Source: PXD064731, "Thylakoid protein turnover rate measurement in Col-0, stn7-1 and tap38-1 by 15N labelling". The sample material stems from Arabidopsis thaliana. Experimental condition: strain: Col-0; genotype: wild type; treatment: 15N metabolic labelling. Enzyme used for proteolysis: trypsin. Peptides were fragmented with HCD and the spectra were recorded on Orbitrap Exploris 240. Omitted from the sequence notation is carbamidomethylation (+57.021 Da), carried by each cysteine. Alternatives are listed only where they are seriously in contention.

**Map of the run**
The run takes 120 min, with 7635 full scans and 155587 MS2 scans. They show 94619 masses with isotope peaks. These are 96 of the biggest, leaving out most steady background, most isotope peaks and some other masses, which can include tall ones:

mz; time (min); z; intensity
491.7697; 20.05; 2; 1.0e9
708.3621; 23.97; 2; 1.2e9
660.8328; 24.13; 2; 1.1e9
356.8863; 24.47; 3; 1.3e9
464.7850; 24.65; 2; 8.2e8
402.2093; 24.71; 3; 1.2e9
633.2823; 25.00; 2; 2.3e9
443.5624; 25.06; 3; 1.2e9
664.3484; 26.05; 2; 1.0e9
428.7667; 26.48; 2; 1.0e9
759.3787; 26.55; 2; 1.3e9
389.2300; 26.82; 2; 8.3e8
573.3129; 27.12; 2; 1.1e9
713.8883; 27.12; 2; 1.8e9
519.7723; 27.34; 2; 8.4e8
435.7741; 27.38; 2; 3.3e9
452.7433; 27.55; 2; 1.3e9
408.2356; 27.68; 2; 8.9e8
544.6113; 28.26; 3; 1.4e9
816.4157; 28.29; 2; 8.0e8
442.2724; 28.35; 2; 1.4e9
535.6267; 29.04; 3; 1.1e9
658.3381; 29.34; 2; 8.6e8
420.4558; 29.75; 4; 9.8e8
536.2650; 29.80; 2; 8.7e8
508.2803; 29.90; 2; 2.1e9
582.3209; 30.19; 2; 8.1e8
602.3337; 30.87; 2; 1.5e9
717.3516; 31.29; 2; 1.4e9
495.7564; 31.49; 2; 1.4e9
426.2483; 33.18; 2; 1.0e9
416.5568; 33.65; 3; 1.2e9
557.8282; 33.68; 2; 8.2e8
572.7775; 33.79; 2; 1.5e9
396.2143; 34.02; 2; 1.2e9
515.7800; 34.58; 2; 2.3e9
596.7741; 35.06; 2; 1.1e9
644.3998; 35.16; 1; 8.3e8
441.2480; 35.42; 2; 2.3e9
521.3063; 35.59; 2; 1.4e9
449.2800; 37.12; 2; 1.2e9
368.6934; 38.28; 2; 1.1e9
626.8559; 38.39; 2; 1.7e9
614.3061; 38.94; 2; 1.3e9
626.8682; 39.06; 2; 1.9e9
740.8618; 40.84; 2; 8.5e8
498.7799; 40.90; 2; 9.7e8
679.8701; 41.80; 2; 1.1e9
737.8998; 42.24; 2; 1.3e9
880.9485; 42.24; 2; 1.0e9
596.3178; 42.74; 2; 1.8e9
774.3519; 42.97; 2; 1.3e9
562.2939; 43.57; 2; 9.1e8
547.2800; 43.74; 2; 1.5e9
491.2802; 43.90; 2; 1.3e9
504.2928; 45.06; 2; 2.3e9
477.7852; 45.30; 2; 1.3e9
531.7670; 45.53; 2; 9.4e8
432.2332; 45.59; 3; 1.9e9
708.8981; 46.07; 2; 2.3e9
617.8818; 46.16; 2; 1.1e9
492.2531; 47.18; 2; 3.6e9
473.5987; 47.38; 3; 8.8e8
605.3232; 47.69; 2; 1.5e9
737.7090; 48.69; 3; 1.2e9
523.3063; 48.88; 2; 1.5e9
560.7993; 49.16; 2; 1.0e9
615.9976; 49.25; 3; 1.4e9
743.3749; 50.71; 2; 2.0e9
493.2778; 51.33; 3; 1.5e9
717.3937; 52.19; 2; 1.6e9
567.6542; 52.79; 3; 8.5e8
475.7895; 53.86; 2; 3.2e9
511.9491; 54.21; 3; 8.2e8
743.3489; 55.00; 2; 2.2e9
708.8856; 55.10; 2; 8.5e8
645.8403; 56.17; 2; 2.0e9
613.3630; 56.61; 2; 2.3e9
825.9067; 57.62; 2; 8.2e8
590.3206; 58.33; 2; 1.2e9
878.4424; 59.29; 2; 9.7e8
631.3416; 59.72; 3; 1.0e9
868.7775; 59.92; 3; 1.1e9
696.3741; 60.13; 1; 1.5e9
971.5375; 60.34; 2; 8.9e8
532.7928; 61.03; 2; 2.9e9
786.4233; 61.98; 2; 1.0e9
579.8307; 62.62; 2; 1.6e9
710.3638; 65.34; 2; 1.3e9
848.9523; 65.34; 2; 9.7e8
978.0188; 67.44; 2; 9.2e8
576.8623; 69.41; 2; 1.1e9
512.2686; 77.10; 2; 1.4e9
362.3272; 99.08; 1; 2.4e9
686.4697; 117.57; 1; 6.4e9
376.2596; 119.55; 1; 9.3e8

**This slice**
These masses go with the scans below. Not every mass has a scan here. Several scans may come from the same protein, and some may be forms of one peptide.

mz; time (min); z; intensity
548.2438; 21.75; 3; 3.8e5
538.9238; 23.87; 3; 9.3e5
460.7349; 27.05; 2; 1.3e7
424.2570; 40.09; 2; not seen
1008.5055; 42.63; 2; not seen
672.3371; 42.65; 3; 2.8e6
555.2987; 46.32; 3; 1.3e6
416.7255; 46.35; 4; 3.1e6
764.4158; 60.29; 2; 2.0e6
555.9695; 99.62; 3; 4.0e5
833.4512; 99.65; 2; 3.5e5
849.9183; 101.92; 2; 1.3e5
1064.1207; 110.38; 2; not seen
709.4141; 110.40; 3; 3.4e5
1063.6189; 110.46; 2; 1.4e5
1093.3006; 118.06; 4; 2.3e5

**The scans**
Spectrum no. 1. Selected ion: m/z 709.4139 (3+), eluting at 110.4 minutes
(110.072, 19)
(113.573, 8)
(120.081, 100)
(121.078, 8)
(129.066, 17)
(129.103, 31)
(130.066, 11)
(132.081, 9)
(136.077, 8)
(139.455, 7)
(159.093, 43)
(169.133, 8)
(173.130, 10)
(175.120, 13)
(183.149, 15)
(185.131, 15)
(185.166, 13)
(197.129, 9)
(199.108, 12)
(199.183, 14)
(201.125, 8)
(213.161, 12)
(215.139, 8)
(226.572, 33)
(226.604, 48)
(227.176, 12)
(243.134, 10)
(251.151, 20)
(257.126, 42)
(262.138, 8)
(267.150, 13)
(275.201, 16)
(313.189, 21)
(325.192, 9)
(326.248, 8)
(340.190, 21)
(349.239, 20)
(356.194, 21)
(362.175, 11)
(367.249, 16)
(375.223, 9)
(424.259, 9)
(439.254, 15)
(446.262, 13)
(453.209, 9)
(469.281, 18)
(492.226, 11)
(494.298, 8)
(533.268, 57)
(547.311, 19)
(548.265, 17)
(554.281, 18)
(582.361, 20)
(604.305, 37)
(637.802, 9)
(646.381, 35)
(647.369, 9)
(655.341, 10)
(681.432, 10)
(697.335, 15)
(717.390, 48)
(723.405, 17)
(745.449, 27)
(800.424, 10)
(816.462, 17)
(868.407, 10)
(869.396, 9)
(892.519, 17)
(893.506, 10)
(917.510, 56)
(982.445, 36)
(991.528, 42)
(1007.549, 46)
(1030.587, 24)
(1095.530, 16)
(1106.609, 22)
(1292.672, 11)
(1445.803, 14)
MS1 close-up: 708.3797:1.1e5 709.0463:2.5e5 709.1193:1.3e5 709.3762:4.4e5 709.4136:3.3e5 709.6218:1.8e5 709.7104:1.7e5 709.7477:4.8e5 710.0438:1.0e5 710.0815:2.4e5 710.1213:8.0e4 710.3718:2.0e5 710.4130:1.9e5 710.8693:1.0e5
Explained peaks: 262.138 y2 +DK, 375.223 y3 +L, 446.262 y4 +A, 547.311 y5 +T, 646.381 y6 +V, 745.449 y7 +V, 892.519 y8 +F, 1007.549 y9 +D, 1106.609 y10 +V, 1445.803 y13 +PEL, 723.405 y13 2+, 129.066 b2 +GA, 257.126 b3 +Q, 356.194 b4 +V, 469.281 b5 +L, 582.361 b6 +I, 681.432 b7 +V, 129.103 y1-H2O, 326.248 int(VLI), 340.190 int(PEL), 362.175 int(VDF), 439.254 int(IVPE), 554.281 int(PELVD), 120.081 Imm-F
Rank 1: GAQVLIVPELVDFVVTALDK (0.99)
Likely also present: HLSDPFGNNLLTVIAGTAER, charge 3, m/z 709.04; its peaks: 175.120 y1, 251.151 b2, 453.209 b4, 533.268 y5, 604.305 y6, 697.335 b6, 717.390 y7, 816.462 y8, 917.510 y9, 982.445 b9, 1030.587 y10, 1095.530 b10

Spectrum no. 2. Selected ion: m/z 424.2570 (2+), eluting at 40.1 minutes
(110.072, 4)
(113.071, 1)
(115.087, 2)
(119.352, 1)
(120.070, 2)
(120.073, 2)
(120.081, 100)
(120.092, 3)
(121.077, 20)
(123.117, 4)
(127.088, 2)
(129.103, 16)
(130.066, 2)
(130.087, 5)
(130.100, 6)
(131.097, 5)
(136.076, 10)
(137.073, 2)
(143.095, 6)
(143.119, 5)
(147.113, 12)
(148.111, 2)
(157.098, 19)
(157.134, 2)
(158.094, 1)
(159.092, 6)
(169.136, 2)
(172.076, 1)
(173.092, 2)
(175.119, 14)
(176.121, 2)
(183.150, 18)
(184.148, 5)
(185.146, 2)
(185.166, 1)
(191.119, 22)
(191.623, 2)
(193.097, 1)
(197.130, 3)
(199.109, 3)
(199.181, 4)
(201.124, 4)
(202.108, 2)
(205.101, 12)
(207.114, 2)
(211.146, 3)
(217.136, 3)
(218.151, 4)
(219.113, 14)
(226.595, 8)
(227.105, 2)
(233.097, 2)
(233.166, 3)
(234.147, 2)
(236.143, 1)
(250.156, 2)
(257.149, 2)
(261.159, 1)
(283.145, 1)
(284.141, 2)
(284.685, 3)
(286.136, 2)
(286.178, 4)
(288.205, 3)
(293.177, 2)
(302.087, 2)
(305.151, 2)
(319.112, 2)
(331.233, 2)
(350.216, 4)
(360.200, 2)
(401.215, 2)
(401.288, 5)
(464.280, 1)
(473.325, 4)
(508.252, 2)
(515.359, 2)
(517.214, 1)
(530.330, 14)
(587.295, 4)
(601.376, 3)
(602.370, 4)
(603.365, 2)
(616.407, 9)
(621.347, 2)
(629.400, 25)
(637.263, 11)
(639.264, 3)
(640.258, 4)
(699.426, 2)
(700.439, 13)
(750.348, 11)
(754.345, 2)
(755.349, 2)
Explained peaks: 175.119 y1 +R, 288.205 y2 +I, 401.288 y3 +I, 530.330 y4 +E, 629.400 y5 +V, 700.439 y6 +A, 219.113 b2 +FA, 158.094 y1-NH3, 191.119 a2, 120.081 Imm-F, 176.121 y1 M+1
Rank 1: FAVEIIR (0.99)

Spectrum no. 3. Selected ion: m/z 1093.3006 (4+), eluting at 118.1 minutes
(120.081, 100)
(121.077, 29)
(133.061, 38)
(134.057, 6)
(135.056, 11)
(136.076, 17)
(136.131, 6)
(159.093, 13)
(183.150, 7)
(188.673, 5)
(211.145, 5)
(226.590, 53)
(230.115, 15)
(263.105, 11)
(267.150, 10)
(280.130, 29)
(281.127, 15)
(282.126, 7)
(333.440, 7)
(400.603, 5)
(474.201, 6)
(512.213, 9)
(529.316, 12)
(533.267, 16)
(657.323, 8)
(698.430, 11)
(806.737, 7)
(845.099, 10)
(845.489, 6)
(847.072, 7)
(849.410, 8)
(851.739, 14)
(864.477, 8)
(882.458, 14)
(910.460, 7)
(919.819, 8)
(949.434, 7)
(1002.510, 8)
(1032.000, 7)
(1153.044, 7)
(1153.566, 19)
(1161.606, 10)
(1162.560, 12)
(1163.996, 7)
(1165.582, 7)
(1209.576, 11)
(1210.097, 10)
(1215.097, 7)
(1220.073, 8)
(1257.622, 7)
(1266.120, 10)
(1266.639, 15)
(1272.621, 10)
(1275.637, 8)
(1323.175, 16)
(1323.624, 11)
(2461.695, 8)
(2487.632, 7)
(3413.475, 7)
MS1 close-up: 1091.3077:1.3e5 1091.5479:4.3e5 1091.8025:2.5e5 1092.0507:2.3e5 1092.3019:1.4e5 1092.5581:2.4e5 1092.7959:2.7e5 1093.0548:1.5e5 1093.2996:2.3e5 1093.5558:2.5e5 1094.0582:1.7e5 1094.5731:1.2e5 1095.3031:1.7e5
Explained peaks: none made
Rank 1: unassigned

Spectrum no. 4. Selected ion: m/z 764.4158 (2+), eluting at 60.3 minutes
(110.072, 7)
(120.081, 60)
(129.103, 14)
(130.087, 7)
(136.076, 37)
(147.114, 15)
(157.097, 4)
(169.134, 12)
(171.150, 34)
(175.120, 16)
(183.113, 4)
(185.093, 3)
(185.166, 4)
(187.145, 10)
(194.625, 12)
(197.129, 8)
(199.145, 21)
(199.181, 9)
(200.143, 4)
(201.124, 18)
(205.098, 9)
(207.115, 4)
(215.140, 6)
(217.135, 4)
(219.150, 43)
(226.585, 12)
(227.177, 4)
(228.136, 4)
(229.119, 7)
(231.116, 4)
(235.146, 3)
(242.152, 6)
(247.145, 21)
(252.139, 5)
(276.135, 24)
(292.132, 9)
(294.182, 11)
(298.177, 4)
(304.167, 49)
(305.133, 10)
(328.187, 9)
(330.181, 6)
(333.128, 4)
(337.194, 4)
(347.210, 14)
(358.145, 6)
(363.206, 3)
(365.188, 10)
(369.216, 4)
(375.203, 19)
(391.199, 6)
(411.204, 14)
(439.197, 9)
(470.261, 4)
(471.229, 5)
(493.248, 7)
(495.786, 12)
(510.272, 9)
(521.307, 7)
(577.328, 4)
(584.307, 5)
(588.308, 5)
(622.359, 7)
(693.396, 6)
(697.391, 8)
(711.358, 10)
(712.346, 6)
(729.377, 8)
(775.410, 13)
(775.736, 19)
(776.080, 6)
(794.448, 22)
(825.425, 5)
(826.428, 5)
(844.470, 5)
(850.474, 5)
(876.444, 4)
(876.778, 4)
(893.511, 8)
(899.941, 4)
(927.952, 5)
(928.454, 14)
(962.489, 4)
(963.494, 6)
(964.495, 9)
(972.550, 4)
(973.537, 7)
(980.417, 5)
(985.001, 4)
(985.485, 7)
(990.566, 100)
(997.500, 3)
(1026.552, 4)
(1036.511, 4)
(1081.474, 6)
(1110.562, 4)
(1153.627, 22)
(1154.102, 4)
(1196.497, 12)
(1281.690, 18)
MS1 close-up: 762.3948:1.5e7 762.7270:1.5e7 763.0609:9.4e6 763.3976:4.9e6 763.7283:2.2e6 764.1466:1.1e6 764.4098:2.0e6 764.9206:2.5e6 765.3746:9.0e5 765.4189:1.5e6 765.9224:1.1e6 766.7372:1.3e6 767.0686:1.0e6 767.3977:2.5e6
Explained peaks: 147.114 y1 +K, 294.182 y2 +F, 521.307 y4 +NL, 622.359 y5 +T, 693.396 y6 +A, 794.448 y7 +T, 893.511 y8 +V, 990.566 y9 +P, 495.786 y9 2+, 1153.627 y10 +Y, 1281.690 y12 +GA, 247.145 b2 +VF, 304.167 b3 +G, 375.203 b4 +A, 129.103 y1-H2O, 130.087 y1-NH3, 972.550 y9-H2O, 973.537 y9-NH3, 219.150 a2, 347.210 a4, 169.134 int(PV-CO), 183.113 int(VT-H2O), 197.129 int(PV), 201.124 int(VT), 205.098 int(FG), 228.136 int(NL), 276.135 int(FGA), 292.132 int(GAY), 298.177 int(PVT), 369.216 int(PVTA), 439.197 int(FGAY), 470.261 int(PVTAT), 584.307 int(PVTATN), 120.081 Imm-F, 136.076 Imm-Y
Rank 1: VFGAYPVTATNLFK (0.99)

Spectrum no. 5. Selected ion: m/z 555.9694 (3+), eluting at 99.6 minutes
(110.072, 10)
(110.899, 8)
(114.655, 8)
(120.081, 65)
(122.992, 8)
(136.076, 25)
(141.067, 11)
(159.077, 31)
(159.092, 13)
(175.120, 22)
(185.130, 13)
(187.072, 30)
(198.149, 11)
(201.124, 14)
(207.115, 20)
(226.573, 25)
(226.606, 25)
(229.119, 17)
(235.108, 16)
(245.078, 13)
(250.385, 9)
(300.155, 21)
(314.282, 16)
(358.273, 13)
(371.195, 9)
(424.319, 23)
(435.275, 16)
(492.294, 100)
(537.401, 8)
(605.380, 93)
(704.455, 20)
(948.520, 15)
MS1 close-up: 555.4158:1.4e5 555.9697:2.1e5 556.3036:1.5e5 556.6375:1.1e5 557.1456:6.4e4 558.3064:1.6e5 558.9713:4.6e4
Explained peaks: 175.120 y1 +R, 435.275 y3 +FL, 492.294 y4 +G, 605.380 y5 +L, 704.455 y6 +V, 948.520 y8 +DE, 187.072 b2 +GE, 300.155 b3 +L, 371.195 b4 +A, 159.077 a2, 185.130 int(LA), 201.124 int(LD-CO), 207.115 int(AY-CO), 229.119 int(LD), 235.108 int(AY), 245.078 int(DE), 120.081 Imm-F, 136.076 Imm-Y
Rank 1: GELAYALDEVLGFLR (0.99)

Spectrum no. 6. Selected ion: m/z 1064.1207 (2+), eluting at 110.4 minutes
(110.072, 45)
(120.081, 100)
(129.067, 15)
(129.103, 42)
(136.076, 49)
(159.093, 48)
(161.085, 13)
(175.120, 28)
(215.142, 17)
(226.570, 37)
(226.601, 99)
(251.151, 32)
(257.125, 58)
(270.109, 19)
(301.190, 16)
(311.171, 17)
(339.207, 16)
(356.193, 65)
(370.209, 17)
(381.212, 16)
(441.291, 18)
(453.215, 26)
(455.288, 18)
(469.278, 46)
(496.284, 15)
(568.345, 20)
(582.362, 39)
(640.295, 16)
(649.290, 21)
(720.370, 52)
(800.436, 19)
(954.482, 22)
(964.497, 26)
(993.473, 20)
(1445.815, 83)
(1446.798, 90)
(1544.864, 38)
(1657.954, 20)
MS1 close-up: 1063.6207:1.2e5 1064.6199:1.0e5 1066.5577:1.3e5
Explained peaks: 1445.815 y13, 1544.864 y14 +V, 1657.954 y15 +I, 129.067 b2 +GA, 257.125 b3 +Q, 356.193 b4 +V, 469.278 b5 +L, 582.362 b6 +I, 129.103 y1-H2O, 120.081 Imm-F
Rank 1: GAQVLIVPELVDFVVTALDK picked at isotope +1 (0.90)

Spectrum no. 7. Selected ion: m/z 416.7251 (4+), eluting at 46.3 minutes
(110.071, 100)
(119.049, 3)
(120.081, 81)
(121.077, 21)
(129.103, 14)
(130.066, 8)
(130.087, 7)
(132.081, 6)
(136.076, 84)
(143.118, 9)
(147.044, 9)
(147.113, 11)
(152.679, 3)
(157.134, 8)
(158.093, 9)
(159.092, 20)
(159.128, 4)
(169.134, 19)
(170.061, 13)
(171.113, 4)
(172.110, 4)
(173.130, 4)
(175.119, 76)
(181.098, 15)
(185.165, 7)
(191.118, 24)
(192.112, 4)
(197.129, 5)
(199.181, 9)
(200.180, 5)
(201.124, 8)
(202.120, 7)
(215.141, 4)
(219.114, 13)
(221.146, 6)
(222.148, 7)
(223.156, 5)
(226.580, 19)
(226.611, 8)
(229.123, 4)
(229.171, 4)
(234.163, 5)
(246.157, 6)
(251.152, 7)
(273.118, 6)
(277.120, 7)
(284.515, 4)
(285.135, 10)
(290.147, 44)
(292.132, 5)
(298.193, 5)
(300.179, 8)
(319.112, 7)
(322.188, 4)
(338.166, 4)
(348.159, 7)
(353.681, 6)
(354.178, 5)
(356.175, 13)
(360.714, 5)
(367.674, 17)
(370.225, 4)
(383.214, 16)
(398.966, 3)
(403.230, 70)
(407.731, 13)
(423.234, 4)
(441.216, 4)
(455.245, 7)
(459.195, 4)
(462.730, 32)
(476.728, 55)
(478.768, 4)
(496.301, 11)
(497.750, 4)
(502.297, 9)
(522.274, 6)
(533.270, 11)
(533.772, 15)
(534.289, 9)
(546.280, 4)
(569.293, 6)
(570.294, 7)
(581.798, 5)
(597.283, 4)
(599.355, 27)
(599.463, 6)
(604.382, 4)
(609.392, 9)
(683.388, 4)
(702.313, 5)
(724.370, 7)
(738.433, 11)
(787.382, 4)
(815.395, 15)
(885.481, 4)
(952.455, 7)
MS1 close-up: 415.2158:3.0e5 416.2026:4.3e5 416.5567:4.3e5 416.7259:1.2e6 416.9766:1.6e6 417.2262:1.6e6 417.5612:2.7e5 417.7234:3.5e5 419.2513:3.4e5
Explained peaks: 175.119 y1 +R, 290.147 y2 +D, 403.230 y3 +L, 202.120 y3 2+, 502.297 y4 +V, 599.355 y5 +P, 300.179 y5 2+, 398.966 y13 4+, 219.114 b2 +AF, 356.175 b3 +H, 455.245 b4 +V, 702.313 b6 +SC, 815.395 b7 +L, 952.455 b8 +H, 476.728 b8 2+, 533.270 b9 2+ +I, 581.798 b10 2+ +P, 158.093 y1-NH3, 273.118 y2-NH3, 338.166 b3-H2O, 191.118 a2, 169.134 int(PV-CO), 197.129 int(PV), 223.156 int(LH-CO), 251.152 int(LH), 285.135 int(FH), 110.071 Imm-H, 120.081 Imm-F
Rank 1: AFHVSCLHIPVLDR (0.99)

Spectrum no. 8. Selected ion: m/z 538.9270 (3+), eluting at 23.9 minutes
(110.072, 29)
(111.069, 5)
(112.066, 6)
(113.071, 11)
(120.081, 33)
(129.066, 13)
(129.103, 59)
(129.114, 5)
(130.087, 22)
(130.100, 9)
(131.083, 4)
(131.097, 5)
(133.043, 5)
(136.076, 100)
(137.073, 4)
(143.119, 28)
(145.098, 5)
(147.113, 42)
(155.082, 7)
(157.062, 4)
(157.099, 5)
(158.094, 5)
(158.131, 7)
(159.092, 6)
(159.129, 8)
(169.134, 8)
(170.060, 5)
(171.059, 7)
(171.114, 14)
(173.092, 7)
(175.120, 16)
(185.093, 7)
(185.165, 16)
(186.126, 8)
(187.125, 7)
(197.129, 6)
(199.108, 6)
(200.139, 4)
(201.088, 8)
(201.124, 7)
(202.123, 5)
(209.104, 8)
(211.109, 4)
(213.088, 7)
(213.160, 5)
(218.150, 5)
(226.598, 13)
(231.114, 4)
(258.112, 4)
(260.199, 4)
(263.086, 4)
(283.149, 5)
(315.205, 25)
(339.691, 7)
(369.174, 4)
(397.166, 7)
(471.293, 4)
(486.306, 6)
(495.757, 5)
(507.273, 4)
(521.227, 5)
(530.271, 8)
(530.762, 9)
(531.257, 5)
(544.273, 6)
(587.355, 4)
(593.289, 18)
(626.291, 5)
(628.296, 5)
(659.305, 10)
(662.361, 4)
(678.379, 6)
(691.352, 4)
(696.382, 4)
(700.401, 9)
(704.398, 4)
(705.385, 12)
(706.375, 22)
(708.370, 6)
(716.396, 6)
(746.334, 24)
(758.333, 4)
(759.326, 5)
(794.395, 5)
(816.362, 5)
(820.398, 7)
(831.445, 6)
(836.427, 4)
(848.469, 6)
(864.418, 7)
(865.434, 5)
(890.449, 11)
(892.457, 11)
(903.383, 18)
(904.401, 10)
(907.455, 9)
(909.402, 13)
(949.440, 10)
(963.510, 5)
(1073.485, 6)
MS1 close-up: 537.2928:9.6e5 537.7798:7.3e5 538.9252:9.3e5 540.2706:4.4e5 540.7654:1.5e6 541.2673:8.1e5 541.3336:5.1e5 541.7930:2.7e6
Explained peaks: 147.113 y1 +K, 218.150 y2 +A, 315.205 y3 +P, 544.273 y5 +ND, 659.305 y6 +D, 746.334 y7 +S, 909.402 y8 +Y, 397.166 b4, 593.289 b6 +PV, 706.375 b7 +L, 129.103 y1-H2O, 130.087 y1-NH3, 200.139 y2-H2O, 201.124 y2-NH3, 171.059 b2-H2O, 369.174 a4, 678.379 a7, 110.072 Imm-H, 136.076 Imm-Y
Rank 1: GMAHPVLYSDNDPAK (0.99)

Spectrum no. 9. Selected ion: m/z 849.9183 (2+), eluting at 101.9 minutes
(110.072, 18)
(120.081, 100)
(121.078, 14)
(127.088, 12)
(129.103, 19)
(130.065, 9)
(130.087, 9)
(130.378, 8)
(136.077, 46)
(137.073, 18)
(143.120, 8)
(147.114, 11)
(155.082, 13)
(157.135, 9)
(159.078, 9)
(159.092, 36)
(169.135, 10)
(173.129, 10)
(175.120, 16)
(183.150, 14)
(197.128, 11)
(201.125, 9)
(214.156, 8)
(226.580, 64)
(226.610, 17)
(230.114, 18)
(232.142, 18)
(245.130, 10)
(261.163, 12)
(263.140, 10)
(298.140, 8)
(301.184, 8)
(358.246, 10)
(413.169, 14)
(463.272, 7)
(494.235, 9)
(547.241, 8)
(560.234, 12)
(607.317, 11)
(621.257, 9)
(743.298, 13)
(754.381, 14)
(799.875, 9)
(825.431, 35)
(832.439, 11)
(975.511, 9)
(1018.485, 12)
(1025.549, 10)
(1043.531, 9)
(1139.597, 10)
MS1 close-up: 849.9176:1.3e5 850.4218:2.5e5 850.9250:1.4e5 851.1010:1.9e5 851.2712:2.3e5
Explained peaks: 175.120 y1 +R, 232.142 y2 +G, 494.235 y4 +FD, 607.317 y5 +L, 754.381 y6 +F, 825.431 y7 +A, 1025.549 y9 +SI, 1139.597 y10 +N, 298.140 b3 +[-17.0265]-QSV, 413.169 b4 +D, 560.234 b5 +F, 743.298 b7-H2O, 120.081 Imm-F
Rank 1: [-17.0265]-QSVDFNSIAFLFDGR (0.99)

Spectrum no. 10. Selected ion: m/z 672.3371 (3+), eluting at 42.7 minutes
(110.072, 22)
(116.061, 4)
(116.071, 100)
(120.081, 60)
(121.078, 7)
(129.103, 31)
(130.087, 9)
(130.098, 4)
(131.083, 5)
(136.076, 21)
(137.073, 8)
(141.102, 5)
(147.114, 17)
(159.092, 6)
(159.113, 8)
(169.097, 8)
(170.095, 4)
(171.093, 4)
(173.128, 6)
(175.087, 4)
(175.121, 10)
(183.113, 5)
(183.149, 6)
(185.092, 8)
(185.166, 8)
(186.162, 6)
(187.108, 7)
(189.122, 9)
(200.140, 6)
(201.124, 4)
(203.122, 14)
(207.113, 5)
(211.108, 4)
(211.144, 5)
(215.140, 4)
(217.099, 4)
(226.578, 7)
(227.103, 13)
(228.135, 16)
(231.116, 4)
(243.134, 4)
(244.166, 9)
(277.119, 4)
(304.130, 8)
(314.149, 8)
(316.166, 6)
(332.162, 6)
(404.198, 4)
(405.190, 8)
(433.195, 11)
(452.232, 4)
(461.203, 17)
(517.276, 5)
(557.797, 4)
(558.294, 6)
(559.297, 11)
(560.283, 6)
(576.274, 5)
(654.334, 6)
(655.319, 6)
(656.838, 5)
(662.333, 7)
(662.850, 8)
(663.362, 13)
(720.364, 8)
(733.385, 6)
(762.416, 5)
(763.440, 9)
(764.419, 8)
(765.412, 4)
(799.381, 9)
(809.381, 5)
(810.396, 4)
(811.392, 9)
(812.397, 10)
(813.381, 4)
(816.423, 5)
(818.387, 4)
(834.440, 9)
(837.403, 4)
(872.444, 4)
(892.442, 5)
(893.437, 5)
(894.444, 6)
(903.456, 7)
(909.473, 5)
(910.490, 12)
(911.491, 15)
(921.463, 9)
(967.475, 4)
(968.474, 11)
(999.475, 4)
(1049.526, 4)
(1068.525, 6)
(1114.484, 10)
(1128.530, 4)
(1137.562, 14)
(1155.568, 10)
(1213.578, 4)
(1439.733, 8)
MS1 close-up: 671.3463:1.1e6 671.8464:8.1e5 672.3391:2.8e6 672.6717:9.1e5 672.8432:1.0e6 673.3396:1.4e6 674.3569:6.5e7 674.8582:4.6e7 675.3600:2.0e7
Explained peaks: 116.071 y1 +P, 576.274 y5, 812.397 y7 +HV, 662.333 y12 2+, 894.444 y16 2+, 228.135 b2 +LN, 1439.733 b13, 720.364 b13 2+, 227.103 y2-H2O, 211.108 b2-NH3, 461.203 b4-NH3, 200.140 a2, 314.149 int(PSF-H2O), 332.162 int(PSF), 110.072 Imm-H, 120.081 Imm-F, 136.076 Imm-Y
Rank 1: LNYSLTHTTATHVPSFEP (0.90)

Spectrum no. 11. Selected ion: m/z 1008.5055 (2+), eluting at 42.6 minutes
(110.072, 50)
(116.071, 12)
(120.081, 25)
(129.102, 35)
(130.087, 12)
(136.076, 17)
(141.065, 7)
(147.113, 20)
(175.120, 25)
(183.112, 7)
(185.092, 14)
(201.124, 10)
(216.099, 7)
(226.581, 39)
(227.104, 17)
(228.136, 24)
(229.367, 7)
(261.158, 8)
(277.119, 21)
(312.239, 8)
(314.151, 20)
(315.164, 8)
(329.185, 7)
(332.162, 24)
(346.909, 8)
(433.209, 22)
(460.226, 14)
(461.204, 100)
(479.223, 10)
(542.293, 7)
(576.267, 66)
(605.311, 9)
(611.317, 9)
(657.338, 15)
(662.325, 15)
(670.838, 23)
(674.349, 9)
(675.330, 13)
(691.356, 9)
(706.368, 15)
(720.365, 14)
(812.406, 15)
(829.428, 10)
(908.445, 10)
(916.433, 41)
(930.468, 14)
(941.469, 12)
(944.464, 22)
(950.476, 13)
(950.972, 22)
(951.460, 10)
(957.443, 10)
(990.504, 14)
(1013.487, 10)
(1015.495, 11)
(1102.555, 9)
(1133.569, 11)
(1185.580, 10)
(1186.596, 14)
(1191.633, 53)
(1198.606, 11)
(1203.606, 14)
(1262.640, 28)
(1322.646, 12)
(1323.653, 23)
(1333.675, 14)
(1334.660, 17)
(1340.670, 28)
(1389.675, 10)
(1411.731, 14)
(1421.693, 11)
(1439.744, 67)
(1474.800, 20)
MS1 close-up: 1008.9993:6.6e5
Explained peaks: 116.071 y1 +P, 479.223 y4 +SFE, 576.267 y5 +P, 675.330 y6 +V, 812.406 y7 +H, 1186.596 y11, 1323.653 y12 +H, 662.325 y12 2+, 951.460 y17 2+, 228.136 b2 +LN, 829.428 b7, 930.468 b8 +T, 1102.555 b10 +TA, 1203.606 b11 +T, 1340.670 b12 +H, 670.838 b12 2+, 1439.744 b13 +V, 720.365 b13 2+, 950.476 b17 2+, 227.104 y2-H2O, 657.338 y6-H2O, 460.226 b4-H2O, 461.204 b4-NH3, 674.349 b6-H2O, 1185.580 b11-H2O, 1322.646 b12-H2O, 941.469 b17-H2O 2+, 183.112 int(SL-H2O), 185.092 int(PS), 201.124 int(SL), 277.119 int(FE), 314.151 int(PSF-H2O), 332.162 int(PSF), 110.072 Imm-H, 120.081 Imm-F, 136.076 Imm-Y, 950.972 b17 2+ M+1
Rank 1: LNYSLTHTTATHVPSFEP picked at isotope +1 (0.99)

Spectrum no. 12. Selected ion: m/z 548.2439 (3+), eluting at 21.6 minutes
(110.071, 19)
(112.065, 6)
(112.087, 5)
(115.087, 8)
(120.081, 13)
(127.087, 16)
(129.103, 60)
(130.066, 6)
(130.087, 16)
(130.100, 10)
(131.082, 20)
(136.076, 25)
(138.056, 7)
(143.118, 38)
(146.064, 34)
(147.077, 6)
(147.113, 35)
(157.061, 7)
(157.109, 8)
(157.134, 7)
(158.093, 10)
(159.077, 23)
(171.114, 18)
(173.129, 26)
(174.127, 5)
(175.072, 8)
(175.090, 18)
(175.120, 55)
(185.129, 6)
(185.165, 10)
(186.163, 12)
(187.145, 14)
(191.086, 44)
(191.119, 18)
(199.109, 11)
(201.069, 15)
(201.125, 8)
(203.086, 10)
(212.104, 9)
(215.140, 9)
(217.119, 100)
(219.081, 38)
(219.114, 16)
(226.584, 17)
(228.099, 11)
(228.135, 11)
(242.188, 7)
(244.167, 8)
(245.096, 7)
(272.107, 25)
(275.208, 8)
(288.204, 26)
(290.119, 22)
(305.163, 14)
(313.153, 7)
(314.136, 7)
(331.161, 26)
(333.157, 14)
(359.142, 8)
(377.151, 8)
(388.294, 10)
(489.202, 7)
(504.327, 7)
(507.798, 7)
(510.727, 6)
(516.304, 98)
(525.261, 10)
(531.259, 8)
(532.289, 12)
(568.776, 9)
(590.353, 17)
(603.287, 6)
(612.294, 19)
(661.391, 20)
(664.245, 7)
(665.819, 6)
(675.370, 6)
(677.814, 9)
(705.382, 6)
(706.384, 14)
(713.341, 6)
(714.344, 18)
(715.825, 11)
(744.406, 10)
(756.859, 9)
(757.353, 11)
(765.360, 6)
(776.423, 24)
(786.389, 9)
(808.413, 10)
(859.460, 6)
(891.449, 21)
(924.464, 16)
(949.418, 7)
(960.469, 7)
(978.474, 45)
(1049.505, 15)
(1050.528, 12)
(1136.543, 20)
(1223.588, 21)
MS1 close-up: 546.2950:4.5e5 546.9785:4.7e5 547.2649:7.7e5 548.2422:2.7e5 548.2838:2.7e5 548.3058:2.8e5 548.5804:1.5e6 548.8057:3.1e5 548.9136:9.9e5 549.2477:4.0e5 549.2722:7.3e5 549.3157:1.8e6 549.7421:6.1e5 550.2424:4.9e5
Explained peaks: 147.113 y1 +K, 705.382 y6, 776.423 y7 +A, 891.449 y8 +D, 978.474 y9 +S, 1136.543 y11 +AS, 568.776 y11 2+, 130.087 y1-NH3, 960.469 y9-H2O, 120.081 Imm-F
Rank 1: Q[+0.9840]MMDASSDAPFKDAK (0.60); QMMDASSDAPFKDAK picked at isotope +1 (0.05)
A deamidated peptide is hard to tell from a heavier isotope of the unmodified one.

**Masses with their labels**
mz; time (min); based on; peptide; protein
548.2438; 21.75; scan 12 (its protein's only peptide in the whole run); Q[+0.9840]MMDASSDAPFKDAK (uncertain); Small-subunit processome Utp12 domain-containing protein (A0A178V7N4), if the peptide is right (rests on one peptide)
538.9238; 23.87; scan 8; GMAHPVLYSDNDPAK; PES1
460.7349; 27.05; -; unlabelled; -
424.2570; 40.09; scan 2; FAVEIIR; hypothetical protein (A0A7G2E1W3)
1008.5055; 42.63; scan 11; LNYSLTHTTATHVPSFEP picked at isotope +1; PES1
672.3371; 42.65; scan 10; LNYSLTHTTATHVPSFEP; PES1
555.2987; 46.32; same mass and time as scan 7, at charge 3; AFHVSCLHIPVLDR; PES1
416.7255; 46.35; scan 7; AFHVSCLHIPVLDR; PES1
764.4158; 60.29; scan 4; VFGAYPVTATNLFK; PES1
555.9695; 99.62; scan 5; GELAYALDEVLGFLR; PES1
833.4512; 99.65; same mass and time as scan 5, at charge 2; GELAYALDEVLGFLR; PES1
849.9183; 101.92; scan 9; [-17.0265]-QSVDFNSIAFLFDGR; SUMO2
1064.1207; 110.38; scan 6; GAQVLIVPELVDFVVTALDK picked at isotope +1; hypothetical protein (A0A7G2E1W3)
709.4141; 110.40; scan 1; GAQVLIVPELVDFVVTALDK; hypothetical protein (A0A7G2E1W3)
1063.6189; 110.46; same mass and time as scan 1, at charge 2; GAQVLIVPELVDFVVTALDK; hypothetical protein (A0A7G2E1W3)
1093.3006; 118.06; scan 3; unlabelled; -

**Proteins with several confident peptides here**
- Scans 1, 2 and 6: 2 peptides of hypothetical protein (AT9943_LOCUS3775, A0A7G2E1W3). These scans cover residues 633-652 and 752-758 of its 760 residues.
- Scans 4, 5, 7, 8, 10 and 11: 5 peptides of Phytyl ester synthase 1, chloroplastic (PES1, Q9ZVN2). These scans cover residues 151-164, 404-418, 477-491, 501-514 and 687-704 of its 704 residues.